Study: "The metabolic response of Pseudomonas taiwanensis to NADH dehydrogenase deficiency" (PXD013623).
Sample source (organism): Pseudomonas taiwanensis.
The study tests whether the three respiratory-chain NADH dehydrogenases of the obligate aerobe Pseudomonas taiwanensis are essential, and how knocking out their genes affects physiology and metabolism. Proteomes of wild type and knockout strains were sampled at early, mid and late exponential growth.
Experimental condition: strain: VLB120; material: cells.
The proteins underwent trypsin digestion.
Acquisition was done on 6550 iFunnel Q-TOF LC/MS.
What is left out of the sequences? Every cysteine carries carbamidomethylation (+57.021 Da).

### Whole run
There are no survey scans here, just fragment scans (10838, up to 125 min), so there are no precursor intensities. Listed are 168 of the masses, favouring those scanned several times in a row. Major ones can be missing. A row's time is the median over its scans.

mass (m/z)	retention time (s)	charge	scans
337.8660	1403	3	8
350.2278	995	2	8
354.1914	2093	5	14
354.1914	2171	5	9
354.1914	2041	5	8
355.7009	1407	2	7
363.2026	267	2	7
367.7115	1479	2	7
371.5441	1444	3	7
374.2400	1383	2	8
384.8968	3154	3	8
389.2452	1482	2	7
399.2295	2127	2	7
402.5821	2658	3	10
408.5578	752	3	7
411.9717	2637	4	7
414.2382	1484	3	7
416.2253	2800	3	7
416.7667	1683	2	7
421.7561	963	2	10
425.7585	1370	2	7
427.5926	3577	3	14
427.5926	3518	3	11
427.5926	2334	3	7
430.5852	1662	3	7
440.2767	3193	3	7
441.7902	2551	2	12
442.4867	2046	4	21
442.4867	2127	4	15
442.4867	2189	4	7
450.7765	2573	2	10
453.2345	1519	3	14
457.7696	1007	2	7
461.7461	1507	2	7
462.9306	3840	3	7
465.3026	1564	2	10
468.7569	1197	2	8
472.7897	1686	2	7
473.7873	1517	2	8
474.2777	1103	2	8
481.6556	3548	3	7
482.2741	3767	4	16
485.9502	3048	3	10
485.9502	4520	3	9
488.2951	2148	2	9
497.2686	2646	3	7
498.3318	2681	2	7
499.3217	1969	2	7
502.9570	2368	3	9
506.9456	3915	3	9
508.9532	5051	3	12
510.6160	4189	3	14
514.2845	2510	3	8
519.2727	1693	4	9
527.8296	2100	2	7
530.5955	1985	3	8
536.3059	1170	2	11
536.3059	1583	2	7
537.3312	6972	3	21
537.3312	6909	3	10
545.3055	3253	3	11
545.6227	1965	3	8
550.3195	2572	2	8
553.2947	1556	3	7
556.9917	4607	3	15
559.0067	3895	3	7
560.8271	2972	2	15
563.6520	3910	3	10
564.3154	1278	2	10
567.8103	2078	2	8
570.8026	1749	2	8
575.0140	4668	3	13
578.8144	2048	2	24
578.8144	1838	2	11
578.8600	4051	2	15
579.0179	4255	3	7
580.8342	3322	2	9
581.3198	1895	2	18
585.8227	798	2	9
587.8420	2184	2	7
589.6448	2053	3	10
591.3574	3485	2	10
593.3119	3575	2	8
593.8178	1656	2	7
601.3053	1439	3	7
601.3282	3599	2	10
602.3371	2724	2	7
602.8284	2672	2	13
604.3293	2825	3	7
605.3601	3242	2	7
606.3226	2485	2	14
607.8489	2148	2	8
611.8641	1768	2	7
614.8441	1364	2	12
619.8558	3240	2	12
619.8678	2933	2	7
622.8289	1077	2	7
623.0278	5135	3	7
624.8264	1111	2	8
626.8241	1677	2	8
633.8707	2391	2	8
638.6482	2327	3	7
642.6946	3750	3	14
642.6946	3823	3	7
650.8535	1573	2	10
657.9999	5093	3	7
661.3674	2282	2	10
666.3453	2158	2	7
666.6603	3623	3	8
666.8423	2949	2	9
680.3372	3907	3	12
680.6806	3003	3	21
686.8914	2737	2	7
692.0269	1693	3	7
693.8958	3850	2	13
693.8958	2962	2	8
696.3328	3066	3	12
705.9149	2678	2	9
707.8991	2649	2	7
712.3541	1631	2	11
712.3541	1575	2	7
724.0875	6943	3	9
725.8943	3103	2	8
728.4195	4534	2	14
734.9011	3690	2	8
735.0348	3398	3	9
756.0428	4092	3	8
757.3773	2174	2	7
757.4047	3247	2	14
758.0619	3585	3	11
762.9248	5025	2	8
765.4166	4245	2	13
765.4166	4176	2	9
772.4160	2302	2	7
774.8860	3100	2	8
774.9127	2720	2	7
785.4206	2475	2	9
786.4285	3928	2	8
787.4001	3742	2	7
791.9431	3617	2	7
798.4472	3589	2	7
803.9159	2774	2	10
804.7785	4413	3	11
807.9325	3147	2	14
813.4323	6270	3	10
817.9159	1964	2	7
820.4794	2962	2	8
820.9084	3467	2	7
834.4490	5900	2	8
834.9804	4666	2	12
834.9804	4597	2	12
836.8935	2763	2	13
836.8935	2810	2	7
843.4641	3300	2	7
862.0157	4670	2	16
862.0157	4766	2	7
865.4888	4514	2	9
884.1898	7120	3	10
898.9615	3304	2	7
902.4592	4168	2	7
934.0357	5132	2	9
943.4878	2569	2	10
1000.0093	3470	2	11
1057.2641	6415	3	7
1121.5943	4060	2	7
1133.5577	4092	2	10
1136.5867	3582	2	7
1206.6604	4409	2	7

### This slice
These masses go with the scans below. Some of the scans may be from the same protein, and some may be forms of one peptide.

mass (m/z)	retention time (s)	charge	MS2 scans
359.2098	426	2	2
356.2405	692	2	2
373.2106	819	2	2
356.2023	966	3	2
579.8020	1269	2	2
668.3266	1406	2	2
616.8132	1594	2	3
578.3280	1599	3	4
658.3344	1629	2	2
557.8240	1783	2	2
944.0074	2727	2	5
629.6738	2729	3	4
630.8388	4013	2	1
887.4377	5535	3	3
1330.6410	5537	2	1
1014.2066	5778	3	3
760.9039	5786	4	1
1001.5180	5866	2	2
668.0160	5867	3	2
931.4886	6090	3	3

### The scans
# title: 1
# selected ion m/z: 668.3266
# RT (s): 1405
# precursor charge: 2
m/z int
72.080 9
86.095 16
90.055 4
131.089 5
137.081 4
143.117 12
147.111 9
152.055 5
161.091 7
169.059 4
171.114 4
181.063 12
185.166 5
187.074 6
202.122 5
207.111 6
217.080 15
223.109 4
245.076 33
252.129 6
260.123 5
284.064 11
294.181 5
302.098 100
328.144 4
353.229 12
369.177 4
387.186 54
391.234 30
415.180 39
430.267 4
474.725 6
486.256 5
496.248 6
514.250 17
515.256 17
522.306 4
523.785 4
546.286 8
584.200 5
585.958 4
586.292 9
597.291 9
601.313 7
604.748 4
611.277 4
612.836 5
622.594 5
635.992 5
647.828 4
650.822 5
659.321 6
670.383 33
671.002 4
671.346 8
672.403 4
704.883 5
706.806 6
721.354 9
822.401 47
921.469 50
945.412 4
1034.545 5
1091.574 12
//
Ions assigned:
147.111  y1
294.181  y2
391.234  y3
721.354  y6
822.401  y7
921.469  y8
1034.545  y9
1091.574  y10
546.286  y10++
245.076  b2
302.098  b3
415.180  b4
514.250  b5
945.412  b9
496.248  b5-H2O
597.291  b6-H2O
217.080  a2
387.186  a4
486.256  a5
659.321  precursor-H2O++
143.117  internal GL-CO
171.114  internal GL
72.080  imm V
86.095  imm L/I
Ranking:
1. DEGLVTSNEPFK (prob. 90%)
Protein: Leucine--tRNA ligase (leuS, A0A7L9GKU2)

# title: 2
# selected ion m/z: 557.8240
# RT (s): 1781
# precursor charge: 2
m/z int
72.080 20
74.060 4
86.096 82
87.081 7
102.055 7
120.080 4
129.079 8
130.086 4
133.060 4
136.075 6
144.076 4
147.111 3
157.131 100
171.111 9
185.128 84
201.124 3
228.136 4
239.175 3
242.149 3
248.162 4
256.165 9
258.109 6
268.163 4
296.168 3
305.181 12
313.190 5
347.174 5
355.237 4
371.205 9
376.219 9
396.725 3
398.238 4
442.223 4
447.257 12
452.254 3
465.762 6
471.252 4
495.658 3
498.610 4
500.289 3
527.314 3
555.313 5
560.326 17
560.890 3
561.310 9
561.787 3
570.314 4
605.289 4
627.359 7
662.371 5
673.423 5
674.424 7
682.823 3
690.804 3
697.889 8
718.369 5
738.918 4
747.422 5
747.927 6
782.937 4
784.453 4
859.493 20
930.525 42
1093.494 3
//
Ions assigned:
147.111  y1
248.162  y2
305.181  y3
376.219  y4
447.257  y5
673.423  y7
859.493  y9
930.525  y10
465.762  y10++
185.128  b2
256.165  b3
313.190  b4
442.223  b5
555.313  b6
130.086  y1-NH3
784.453  y8-H2O
157.131  a2
527.314  a6
242.149  internal LAG
258.109  internal AGE
74.060  imm T
86.096  imm L/I
102.055  imm E
Ranking:
1. ALAGELLAAGTK (prob. 99%)
Protein: N-acetyl-gamma-glutamyl-phosphate reductase (argC, A0ABR6VAJ3)

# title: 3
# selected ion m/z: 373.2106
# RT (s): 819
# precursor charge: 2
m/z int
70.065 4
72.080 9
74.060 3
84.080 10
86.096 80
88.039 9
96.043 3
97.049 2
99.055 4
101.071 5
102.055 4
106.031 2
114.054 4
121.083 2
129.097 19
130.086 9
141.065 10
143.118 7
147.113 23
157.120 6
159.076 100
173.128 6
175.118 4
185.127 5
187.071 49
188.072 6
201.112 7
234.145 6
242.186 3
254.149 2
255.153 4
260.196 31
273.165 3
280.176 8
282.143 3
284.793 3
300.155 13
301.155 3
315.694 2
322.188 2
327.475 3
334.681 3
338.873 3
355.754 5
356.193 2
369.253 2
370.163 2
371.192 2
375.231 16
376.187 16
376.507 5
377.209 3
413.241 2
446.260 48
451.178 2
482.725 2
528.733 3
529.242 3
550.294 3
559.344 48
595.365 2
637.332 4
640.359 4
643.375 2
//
Ions assigned:
147.113  y1
260.196  y2
446.260  y4
559.344  y5
280.176  y5++
315.694  y6++
187.071  b2
300.155  b3
371.192  b4
130.086  y1-NH3
242.186  y2-H2O
282.143  b3-H2O
88.039  a1
159.076  a2
185.127  internal AL
413.241  internal LADL
84.080  imm K-NH3
86.096  imm L/I
188.072  b2 13C
Ranking:
1. DALADLK (prob. 90%)
Protein: Ribosome-recycling factor (frr, A0A7L9GPB8)

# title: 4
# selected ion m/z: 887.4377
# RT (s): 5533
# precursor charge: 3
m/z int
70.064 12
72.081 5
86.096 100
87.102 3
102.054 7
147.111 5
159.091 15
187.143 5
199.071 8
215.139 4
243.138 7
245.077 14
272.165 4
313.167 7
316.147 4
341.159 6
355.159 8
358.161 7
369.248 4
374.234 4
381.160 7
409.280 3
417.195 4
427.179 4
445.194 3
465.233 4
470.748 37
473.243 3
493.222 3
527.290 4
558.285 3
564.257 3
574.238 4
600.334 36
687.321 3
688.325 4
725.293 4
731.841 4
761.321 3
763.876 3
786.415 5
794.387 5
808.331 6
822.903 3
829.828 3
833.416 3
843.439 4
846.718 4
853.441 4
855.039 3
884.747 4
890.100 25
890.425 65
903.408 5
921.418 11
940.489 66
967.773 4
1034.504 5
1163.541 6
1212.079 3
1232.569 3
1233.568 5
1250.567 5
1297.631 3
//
Ions assigned:
147.111  y1
374.234  y3
600.334  y5
786.415  y6
843.439  y7
940.489  y8
470.748  y8++
527.290  y9++
1297.631  y11
215.139  b2
493.222  b4
564.257  b5
808.331  b7
921.418  b8
1034.504  b9
1163.541  b10
1250.567  b11
243.138  y4-H2O++
903.408  b8-H2O
1232.569  b11-H2O
187.143  a2
465.233  a4
245.077  internal DE
316.147  internal SLD
341.159  internal PGW
355.159  internal PEQ
358.161  internal DEL
445.194  internal ESLD
70.064  imm P
72.081  imm V
86.096  imm L/I
102.054  imm E
159.091  imm W
Ranking:
1. ITDYADELLESLDELPGWPEQVK (prob. 99%)
Protein: Leucine--tRNA ligase (leuS, A0A7L9GKU2)

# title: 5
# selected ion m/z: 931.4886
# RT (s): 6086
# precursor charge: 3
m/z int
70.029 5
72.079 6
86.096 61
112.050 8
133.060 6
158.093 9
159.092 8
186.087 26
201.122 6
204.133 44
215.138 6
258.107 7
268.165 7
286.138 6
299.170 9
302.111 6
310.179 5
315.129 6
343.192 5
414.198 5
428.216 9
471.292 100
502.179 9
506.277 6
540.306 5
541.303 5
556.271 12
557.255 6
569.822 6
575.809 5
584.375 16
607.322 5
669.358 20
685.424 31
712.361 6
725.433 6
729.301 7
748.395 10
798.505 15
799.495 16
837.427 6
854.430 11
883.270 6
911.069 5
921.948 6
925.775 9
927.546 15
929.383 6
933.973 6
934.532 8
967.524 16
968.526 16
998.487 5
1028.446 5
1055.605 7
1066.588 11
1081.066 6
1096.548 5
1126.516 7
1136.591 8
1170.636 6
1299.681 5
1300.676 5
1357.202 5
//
Ions assigned: none made
Ranking: none found
Part of the spectrum fits: NALEQLGQIVADQLENGAEITLPGIGK [z=3] - b2 186.087, y2 204.133, b3 299.170, b4 428.216, y5 471.292, b5 556.271, y6 584.375, b6 669.358, y7 685.424, y8 798.505, y9 927.546, b9 967.524, y11 1055.605, b10 1066.588

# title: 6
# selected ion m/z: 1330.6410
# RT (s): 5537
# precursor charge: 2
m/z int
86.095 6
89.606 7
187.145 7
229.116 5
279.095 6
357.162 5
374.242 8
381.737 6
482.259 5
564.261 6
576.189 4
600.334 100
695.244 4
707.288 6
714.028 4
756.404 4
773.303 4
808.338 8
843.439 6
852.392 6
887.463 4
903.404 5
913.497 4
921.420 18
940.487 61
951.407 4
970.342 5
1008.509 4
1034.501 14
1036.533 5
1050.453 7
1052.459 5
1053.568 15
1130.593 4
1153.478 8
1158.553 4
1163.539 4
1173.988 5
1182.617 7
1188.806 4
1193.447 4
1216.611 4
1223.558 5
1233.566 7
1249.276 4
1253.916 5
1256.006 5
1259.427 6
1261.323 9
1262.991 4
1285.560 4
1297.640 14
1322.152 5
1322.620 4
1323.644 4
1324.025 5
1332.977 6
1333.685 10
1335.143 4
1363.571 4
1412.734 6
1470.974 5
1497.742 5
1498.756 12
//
The same neutral mass as scan 4, at another charge and at about the same time. Shared peaks include scan 4's b8, b9, b10, y3, y5, y7, y8 and y11.
Ions assigned:
374.242  y3
600.334  y5
843.439  y7
940.487  y8
1053.568  y9
1182.617  y10
1297.640  y11
1497.742  y13
564.261  b5
808.338  b7
921.420  b8
1034.501  b9
1163.539  b10
1036.533  y9-NH3
903.404  b8-H2O
187.145  a2
1322.152  precursor-NH3++
229.116  internal LD
279.095  internal DY
86.095  imm L/I
Ranking:
1. ITDYADELLESLDELPGWPEQVK (prob. 99%)
Protein: Leucine--tRNA ligase (leuS, A0A7L9GKU2)

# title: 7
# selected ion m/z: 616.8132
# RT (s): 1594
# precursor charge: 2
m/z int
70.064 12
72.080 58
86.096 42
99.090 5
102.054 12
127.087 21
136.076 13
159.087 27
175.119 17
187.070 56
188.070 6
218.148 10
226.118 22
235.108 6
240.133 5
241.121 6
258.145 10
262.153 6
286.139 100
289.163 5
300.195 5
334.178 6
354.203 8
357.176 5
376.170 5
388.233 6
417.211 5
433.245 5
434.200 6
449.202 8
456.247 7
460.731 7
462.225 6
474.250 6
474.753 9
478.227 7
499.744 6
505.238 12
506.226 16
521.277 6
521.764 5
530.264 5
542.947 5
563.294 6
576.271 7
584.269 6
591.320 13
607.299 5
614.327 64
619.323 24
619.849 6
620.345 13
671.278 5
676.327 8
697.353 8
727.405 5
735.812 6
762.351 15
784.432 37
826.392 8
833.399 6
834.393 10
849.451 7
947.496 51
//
Ions assigned:
175.119  y1
289.163  y2
388.233  y3
614.327  y5
727.405  y6
784.432  y7
947.496  y8
474.250  y8++
187.070  b2
286.139  b3
449.202  b4
506.226  b5
258.145  a3
478.227  a5
334.178  internal AVY
433.245  internal VYGL
70.064  imm P
72.080  imm V
86.096  imm L/I
102.054  imm E
136.076  imm Y
Ranking:
1. DAVYGLPEVNR (prob. 99%)
Protein: N-acetyl-gamma-glutamyl-phosphate reductase (argC, A0ABR6VAJ3)
Probably co-isolated: IGDLAWAAGDSR [z=2] - y2 262.153, y4 434.200, y5 505.238, y6 576.271, y7 762.351

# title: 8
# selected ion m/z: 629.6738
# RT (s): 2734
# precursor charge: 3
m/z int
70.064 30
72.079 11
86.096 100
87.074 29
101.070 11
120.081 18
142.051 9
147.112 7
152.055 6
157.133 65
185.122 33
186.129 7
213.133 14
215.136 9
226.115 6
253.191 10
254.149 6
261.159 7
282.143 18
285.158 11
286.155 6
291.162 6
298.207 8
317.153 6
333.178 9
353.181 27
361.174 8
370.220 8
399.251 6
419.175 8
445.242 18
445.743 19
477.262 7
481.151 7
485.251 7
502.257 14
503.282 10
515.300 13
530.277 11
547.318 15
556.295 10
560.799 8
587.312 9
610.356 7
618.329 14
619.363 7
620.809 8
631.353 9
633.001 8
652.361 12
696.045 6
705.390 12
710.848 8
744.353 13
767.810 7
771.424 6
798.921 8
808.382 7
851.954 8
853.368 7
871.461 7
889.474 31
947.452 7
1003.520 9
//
Ions assigned:
547.318  y5
705.390  y7
889.474  y9
445.242  y9++
1003.520  y10
502.257  y10++
587.312  y12++
851.954  y17++
298.207  b3
771.424  b8
871.461  y9-H2O
157.133  a2
285.158  internal GLN
70.064  imm P
86.096  imm L/I
445.743  y9++ 13C
Ranking:
1. AILTSDLGLNPSSAGTTIR (prob. 90%)
Protein: Ribosome-recycling factor (frr, A0A7L9GPB8)

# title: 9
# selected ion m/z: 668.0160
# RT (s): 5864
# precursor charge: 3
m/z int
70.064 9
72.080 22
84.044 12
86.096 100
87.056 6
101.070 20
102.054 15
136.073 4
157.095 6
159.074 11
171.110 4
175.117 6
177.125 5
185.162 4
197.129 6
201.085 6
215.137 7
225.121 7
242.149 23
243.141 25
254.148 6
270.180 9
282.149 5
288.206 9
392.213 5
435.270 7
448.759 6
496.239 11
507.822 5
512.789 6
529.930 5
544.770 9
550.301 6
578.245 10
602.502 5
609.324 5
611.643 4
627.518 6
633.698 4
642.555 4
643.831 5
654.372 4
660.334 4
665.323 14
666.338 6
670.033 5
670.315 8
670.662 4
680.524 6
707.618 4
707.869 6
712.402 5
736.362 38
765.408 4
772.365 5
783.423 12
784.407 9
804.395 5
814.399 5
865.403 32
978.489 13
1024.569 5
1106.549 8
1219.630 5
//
Ions assigned:
175.117  y1
288.206  y2
435.270  y3
550.301  y4
665.323  y5
736.362  y6
865.403  y7
978.489  y8
1106.549  y9
1219.630  y10
783.423  b8
1024.569  b10
544.770  y9-H2O++
225.121  b2-H2O
282.149  b3-H2O
496.239  b5-H2O
609.324  b6-H2O
666.338  b7-H2O
765.408  b8-H2O
102.054  a1
215.137  a2
157.095  internal GV
201.085  internal EA
242.149  internal LQ
270.180  internal VLG
72.080  imm V
84.044  imm E-H2O
86.096  imm L/I
101.070  imm Q
Ranking:
1. ELGDVLGVLQLEADDFLR (prob. 99%)
Protein: Cysteine--tRNA ligase (cysS, A0ABR6V418)

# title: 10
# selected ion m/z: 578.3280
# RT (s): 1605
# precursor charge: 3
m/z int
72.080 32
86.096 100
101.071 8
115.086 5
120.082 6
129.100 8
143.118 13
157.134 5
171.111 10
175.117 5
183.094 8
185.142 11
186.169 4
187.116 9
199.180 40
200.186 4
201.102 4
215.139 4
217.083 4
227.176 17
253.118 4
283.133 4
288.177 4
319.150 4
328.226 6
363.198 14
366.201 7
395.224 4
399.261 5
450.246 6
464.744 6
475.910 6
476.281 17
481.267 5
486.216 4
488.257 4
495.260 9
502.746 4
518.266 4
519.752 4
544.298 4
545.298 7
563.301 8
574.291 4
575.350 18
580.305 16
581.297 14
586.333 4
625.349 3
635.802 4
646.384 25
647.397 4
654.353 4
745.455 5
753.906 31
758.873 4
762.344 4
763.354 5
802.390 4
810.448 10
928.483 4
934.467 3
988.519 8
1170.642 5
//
Ions assigned:
175.117  y1
363.198  y3
476.281  y4
575.350  y5
288.177  y5++
646.384  y6
745.455  y7
1170.642  y11
654.353  y12++
753.906  y14++
810.448  y15++
227.176  b2
988.519  b9
544.298  b10++
199.180  a2
143.118  internal VA-CO
171.111  internal VA
215.139  internal IT
450.246  internal LAQH
72.080  imm V
86.096  imm L/I
101.071  imm Q
200.186  a2 13C
Ranking:
1. LLAQHPQAEVAVITSR (prob. 99%)
Protein: N-acetyl-gamma-glutamyl-phosphate reductase (argC, A0ABR6VAJ3)

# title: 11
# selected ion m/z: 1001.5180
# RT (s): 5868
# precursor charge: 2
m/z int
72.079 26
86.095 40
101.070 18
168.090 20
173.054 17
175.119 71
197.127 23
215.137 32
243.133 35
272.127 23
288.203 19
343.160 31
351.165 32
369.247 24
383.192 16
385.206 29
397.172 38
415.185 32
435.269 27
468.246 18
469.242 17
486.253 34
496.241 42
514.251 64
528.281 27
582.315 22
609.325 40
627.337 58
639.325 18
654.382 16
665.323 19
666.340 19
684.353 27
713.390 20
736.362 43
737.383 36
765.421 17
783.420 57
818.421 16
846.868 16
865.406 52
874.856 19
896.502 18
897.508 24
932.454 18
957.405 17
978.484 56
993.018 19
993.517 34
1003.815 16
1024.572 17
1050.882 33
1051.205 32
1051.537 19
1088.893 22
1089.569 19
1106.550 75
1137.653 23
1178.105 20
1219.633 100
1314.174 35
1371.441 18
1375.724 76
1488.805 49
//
Same neutral mass as scan 9, in a different charge state and at about the same time. Shared peaks include that scan's y2, y3, y5, y6, y7, y8, y9 and y10.
Ions assigned:
175.119  y1
288.203  y2
435.269  y3
665.323  y5
736.362  y6
865.406  y7
978.484  y8
1106.550  y9
1219.633  y10
1375.724  y12
1488.805  y13
243.133  b2
415.185  b4
514.251  b5
627.337  b6
684.353  b7
783.420  b8
896.502  b9
1024.572  b10
1137.653  b11
397.172  b4-H2O
496.241  b5-H2O
609.325  b6-H2O
666.340  b7-H2O
765.421  b8-H2O
215.137  a2
486.253  a5
993.018  precursor-NH3++
173.054  internal GD
369.247  internal VLGV
385.206  internal LGDV
72.079  imm V
86.095  imm L/I
101.070  imm Q
993.517  precursor-NH3++ 13C
Ranking:
1. ELGDVLGVLQLEADDFLR (prob. 99%)
Protein: Cysteine--tRNA ligase (cysS, A0ABR6V418)

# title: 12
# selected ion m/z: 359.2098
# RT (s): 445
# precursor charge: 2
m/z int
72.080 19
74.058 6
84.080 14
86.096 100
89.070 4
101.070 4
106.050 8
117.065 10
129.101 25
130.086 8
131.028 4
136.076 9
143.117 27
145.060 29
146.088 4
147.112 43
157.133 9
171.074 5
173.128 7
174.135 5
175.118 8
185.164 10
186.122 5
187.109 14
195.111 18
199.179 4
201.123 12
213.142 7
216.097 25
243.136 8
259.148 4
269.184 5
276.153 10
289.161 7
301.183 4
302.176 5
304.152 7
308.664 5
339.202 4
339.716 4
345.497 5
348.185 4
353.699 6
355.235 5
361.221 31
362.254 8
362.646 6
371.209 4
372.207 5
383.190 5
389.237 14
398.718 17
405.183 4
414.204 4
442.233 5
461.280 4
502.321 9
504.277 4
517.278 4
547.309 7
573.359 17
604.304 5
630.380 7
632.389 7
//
Ions assigned:
147.112  y1
276.153  y2
389.237  y3
502.321  y4
573.359  y5
630.380  y6
145.060  b2
216.097  b3
129.101  y1-H2O
130.086  y1-NH3
372.207  y3-NH3
117.065  a2
355.235  internal GALI
84.080  imm K-NH3
86.096  imm L/I
Ranking:
1. SGALIEK (prob. 99%)
Protein: Leucine--tRNA ligase (leuS, A0A7L9GKU2)

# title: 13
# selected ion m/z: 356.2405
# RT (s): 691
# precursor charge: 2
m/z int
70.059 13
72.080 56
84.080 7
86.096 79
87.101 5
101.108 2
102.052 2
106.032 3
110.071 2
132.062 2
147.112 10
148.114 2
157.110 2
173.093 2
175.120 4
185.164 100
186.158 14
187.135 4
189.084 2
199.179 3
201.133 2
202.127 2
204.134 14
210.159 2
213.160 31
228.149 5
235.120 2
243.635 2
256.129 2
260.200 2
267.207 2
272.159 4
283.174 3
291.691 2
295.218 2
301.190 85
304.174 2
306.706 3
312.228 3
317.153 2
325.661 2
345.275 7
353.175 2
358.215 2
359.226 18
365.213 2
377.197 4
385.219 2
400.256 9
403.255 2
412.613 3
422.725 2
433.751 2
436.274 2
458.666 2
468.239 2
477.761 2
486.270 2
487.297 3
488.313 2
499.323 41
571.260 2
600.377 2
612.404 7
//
Ions assigned:
147.112  y1
204.134  y2
301.190  y3
400.256  y4
499.323  y5
612.404  y6
306.706  y6++
213.160  b2
312.228  b3
283.174  y3-H2O
185.164  a2
72.080  imm V
84.080  imm K-NH3
86.096  imm L/I
101.108  imm K
87.101  imm L/I 13C
Ranking:
1. VIVVPGK (prob. 99%)
Protein: Leucine--tRNA ligase (leuS, A0A7L9GKU2)

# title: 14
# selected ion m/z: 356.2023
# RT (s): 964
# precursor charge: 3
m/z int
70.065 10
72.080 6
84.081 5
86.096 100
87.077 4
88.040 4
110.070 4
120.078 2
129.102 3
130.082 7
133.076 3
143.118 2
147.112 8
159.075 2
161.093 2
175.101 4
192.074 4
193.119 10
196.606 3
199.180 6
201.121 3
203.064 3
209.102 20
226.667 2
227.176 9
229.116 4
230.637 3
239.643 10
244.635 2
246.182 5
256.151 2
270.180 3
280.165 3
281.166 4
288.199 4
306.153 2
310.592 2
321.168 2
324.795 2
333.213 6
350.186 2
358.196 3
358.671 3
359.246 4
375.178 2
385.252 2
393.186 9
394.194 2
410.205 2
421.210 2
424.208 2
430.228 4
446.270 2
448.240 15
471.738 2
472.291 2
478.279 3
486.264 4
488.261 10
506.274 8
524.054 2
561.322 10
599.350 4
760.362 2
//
Ions assigned:
147.112  y1
246.182  y2
333.213  y3
448.240  y4
561.322  y5
281.166  y5++
209.102  b2
306.153  b3
393.186  b4
506.274  b5
129.102  y1-H2O
430.228  y4-H2O
375.178  b4-H2O
488.261  b5-H2O
244.635  b5-H2O++
478.279  a5
199.180  internal IL-CO
201.121  internal SI
203.064  internal DS
227.176  internal IL
229.116  internal LD
70.065  imm P
72.080  imm V
84.081  imm K-NH3
86.096  imm L/I
88.040  imm D
110.070  imm H
Ranking:
1. AHPSILDSVK (prob. 90%)
Protein: Ribosome-recycling factor (frr, A0A7L9GPB8)

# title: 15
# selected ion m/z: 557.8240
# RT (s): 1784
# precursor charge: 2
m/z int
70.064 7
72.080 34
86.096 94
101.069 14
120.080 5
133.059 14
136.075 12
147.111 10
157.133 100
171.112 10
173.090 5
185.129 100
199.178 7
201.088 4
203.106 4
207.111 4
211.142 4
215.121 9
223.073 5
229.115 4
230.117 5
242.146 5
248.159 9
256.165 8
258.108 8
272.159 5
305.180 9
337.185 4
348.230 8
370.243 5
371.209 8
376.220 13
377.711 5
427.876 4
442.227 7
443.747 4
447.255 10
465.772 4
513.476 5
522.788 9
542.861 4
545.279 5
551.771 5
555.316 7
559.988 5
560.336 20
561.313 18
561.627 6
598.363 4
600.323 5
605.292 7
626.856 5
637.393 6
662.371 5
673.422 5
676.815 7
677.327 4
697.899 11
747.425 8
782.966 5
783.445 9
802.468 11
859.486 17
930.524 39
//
Same precursor as scan 2 and at about the same time. Shared peaks include that scan's y2, y3, y4, y5, y7, y9, y10 and y10++.
Ions assigned:
147.111  y1
248.159  y2
305.180  y3
376.220  y4
447.255  y5
560.336  y6
673.422  y7
802.468  y8
859.486  y9
930.524  y10
465.772  y10++
185.129  b2
256.165  b3
442.227  b5
555.316  b6
272.159  y6-NH3++
157.133  a2
258.108  internal AGE
86.096  imm L/I
Ranking:
1. ALAGELLAAGTK (prob. 99%)
Protein: N-acetyl-gamma-glutamyl-phosphate reductase (argC, A0ABR6VAJ3)

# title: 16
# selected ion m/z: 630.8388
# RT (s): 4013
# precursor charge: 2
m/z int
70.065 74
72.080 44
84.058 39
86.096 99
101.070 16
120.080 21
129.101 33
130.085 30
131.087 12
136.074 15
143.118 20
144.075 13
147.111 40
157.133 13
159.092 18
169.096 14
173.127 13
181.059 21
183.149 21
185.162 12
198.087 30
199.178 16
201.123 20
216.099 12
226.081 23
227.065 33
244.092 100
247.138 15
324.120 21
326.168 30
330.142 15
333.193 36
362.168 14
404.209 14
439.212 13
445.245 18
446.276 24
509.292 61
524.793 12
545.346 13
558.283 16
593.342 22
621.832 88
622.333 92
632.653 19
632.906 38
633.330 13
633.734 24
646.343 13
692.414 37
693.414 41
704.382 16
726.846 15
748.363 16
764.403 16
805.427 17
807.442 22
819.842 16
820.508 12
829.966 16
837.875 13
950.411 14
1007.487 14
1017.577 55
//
Ions assigned:
147.111  y1
333.193  y2
446.276  y3
545.346  y4
692.414  y5
807.442  y6
1017.577  y8
509.292  y8++
244.092  b2
129.101  y1-H2O
130.085  y1-NH3
226.081  b2-H2O
227.065  b2-NH3
324.120  b3-NH3
101.070  a1
216.099  a2
621.832  precursor-H2O++
70.065  imm P
72.080  imm V
86.096  imm L/I
120.080  imm F
159.092  imm W
622.333  precursor-H2O++ 13C
Ranking:
1. QDPLDFVLWK (prob. 90%)
Protein: Cysteine--tRNA ligase (cysS, A0ABR6V418)

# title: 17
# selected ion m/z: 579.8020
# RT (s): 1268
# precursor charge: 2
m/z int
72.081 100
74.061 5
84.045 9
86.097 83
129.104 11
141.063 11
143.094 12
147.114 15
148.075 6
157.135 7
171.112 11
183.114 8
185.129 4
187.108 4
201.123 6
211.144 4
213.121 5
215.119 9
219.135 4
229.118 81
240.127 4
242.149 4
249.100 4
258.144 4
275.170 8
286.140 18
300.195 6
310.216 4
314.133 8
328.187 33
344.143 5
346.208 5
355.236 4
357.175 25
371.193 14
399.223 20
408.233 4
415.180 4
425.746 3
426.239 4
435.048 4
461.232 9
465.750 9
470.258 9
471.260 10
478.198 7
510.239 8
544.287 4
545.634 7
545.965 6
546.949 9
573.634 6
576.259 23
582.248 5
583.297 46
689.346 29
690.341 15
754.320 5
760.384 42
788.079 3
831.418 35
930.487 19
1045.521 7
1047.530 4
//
Ions assigned:
147.114  y1
275.170  y2
346.208  y3
461.232  y4
576.259  y5
689.346  y6
760.384  y7
831.418  y8
930.487  y9
465.750  y9++
1045.521  y10
229.118  b2
328.187  b3
399.223  b4
470.258  b5
258.144  y2-NH3
201.123  a2
300.195  a3
157.135  internal AL-CO
171.112  internal VA
185.129  internal AL
242.149  internal VAA
286.140  internal DVA
344.143  internal LDD
355.236  internal VAAL
357.175  internal DVAA
371.193  internal AALD
415.180  internal ALDD
72.081  imm V
84.045  imm Q-NH3
86.097  imm L/I
Ranking:
1. LDVAALDDAQK (prob. 99%)
Protein: Leucine--tRNA ligase (leuS, A0A7L9GKU2)

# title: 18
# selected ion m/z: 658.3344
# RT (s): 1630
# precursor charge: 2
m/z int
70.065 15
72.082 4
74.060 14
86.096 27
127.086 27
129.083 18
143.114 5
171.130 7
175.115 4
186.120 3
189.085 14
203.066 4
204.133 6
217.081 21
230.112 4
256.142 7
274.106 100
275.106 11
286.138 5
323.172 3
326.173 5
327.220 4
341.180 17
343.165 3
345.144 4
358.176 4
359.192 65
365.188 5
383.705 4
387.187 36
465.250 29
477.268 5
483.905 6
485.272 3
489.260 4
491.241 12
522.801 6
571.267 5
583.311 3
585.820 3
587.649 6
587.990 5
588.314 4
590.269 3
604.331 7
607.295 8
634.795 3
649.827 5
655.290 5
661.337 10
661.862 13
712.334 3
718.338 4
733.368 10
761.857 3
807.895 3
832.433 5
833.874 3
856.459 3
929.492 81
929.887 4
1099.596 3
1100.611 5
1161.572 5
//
Ions assigned:
491.241  y5
604.331  y6
733.368  y7
832.433  y8
929.492  y9
465.250  y9++
1099.596  y11
217.081  b2
274.106  b3
387.187  b4
583.311  b6
359.192  y3-H2O
74.060  a1
189.085  a2
649.827  precursor-NH3++
286.138  internal DGL
70.065  imm P
72.082  imm V
86.096  imm L/I
Ranking:
1. TDGLPVEIGGTEK (prob. 99%)
Protein: Leucine--tRNA ligase (leuS, A0A7L9GKU2)

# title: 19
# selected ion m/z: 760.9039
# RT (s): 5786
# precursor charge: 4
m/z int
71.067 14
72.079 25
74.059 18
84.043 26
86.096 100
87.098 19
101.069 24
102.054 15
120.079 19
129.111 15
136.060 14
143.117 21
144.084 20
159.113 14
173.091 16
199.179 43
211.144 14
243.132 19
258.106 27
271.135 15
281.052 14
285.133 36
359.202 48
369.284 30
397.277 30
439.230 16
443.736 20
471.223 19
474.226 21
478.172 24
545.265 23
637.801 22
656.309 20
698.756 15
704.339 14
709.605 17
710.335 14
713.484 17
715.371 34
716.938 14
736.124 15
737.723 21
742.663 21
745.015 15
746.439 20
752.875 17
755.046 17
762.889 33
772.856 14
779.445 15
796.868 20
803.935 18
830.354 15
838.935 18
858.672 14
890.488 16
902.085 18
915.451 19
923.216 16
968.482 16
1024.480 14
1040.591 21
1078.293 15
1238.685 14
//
Ions assigned:
359.202  y3
474.226  y4
545.265  y5
715.371  y7
915.451  y9
1238.685  y12
397.277  b4
890.488  y17-NH3++
199.179  a2
369.284  a4
258.106  internal EAG
478.172  internal PGCY
72.079  imm V
74.059  imm T
84.043  imm E-H2O
86.096  imm L/I
101.069  imm Q
102.054  imm E
120.079  imm F
87.098  imm L/I 13C
Ranking:
1. LIAVPGCYPTATQLGFLPLLEAGLADPSR (prob. 90%)
Protein: N-acetyl-gamma-glutamyl-phosphate reductase (argC, A0ABR6VAJ3)

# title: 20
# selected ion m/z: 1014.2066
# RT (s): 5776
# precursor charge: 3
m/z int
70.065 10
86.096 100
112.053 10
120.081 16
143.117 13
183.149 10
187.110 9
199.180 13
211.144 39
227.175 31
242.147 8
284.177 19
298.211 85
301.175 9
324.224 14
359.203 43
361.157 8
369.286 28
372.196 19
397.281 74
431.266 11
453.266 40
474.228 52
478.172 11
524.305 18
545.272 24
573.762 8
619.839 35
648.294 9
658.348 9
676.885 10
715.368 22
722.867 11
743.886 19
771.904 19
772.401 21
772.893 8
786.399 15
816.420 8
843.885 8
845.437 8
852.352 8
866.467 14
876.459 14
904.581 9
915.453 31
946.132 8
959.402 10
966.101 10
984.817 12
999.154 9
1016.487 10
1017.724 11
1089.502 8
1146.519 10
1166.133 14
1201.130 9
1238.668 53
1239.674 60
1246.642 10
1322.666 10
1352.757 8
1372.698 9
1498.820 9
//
Same neutral mass as scan 19, at another charge and at about the same time. Recurring here: that scan's b4, y3, y4, y5, y7, y9 and y12.
Ions assigned:
359.203  y3
474.228  y4
545.272  y5
658.348  y6
715.368  y7
786.399  y8
915.453  y9
1238.668  y12
619.839  y12++
1498.820  y14
1322.666  y25++
227.175  b2
298.211  b3
397.281  b4
1372.698  b13
199.180  a2
369.286  a4
183.149  internal LP-CO
211.144  internal LP
242.147  internal QL
324.224  internal LPL
431.266  internal LGFL
453.266  internal PLLE
478.172  internal PGCY
524.305  internal PLLEA
70.065  imm P
86.096  imm L/I
120.081  imm F
1239.674  y12 13C
Ranking:
1. LIAVPGCYPTATQLGFLPLLEAGLADPSR (prob. 90%)
Protein: N-acetyl-gamma-glutamyl-phosphate reductase (argC, A0ABR6VAJ3)

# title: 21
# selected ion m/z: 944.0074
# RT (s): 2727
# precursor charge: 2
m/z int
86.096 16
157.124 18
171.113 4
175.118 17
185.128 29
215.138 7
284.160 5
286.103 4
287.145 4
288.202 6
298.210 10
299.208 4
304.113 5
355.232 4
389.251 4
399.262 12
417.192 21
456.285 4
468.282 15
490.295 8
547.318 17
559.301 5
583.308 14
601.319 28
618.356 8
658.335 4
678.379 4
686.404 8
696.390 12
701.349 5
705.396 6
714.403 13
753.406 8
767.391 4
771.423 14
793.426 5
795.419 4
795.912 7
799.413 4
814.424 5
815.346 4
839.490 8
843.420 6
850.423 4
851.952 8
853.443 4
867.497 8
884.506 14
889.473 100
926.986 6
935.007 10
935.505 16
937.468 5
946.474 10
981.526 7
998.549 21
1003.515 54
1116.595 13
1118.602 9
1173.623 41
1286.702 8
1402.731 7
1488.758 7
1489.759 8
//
Same neutral mass as scan 8, at another charge and at about the same time. The peaks in common include that scan's b3, b8, y5, y7, y9, y10 and y17++.
Ions assigned:
175.118  y1
288.202  y2
389.251  y3
490.295  y4
547.318  y5
618.356  y6
705.396  y7
889.473  y9
1003.515  y10
1116.595  y11
1173.623  y12
1286.702  y13
1488.758  y15
795.419  y16++
851.952  y17++
185.128  b2
298.210  b3
399.262  b4
601.319  b6
714.403  b7
771.423  b8
884.506  b9
998.549  b10
468.282  b5-H2O
583.308  b6-H2O
696.390  b7-H2O
753.406  b8-H2O
981.526  b10-NH3
686.404  a7
935.007  precursor-H2O++
935.505  precursor-NH3++
171.113  internal LG
215.138  internal LT
286.103  internal TSD-H2O
304.113  internal TSD
86.096  imm L/I
1489.759  y15 13C
Ranking:
1. AILTSDLGLNPSSAGTTIR (prob. 99%)
Protein: Ribosome-recycling factor (frr, A0A7L9GPB8)

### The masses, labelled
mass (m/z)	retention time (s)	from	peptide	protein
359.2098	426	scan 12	SGALIEK	leuS
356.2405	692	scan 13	VIVVPGK	leuS
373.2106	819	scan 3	DALADLK	frr
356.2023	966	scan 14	AHPSILDSVK	frr
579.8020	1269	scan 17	LDVAALDDAQK	leuS
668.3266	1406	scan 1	DEGLVTSNEPFK	leuS
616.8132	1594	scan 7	DAVYGLPEVNR	argC
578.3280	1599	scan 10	LLAQHPQAEVAVITSR	argC
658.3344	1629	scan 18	TDGLPVEIGGTEK	leuS
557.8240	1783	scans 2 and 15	ALAGELLAAGTK	argC
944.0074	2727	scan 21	AILTSDLGLNPSSAGTTIR	frr
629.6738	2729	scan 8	AILTSDLGLNPSSAGTTIR	frr
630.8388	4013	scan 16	QDPLDFVLWK	cysS
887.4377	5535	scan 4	ITDYADELLESLDELPGWPEQVK	leuS
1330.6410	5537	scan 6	ITDYADELLESLDELPGWPEQVK	leuS
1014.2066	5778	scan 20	LIAVPGCYPTATQLGFLPLLEAGLADPSR	argC
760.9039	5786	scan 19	LIAVPGCYPTATQLGFLPLLEAGLADPSR	argC
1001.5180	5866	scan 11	ELGDVLGVLQLEADDFLR	cysS
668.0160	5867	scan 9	ELGDVLGVLQLEADDFLR	cysS
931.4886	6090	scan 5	unknown	-

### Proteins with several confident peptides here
- Scans 1, 4, 6, 12, 13, 17 and 18: 6 peptides of Leucine--tRNA ligase (leuS, A0A7L9GKU2). These scans cover residues 179-185, 195-217, 557-568, 615-627, 697-707 and 855-861 of its 868 residues.
- Scans 2, 7, 10, 15, 19 and 20: 4 peptides of N-acetyl-gamma-glutamyl-phosphate reductase (argC, A0ABR6VAJ3). These scans cover residues 20-35, 83-94, 126-136 and 144-172 of its 344 residues.
- Scans 3, 8, 14 and 21: 3 peptides of Ribosome-recycling factor (frr, A0A7L9GPB8). These scans cover residues 32-41, 81-99 and 134-140 of its 185 residues.
- Scans 9, 11 and 16: 2 peptides of Cysteine--tRNA ligase (cysS, A0ABR6V418). These scans cover residues 176-185 and 385-402 of its 460 residues.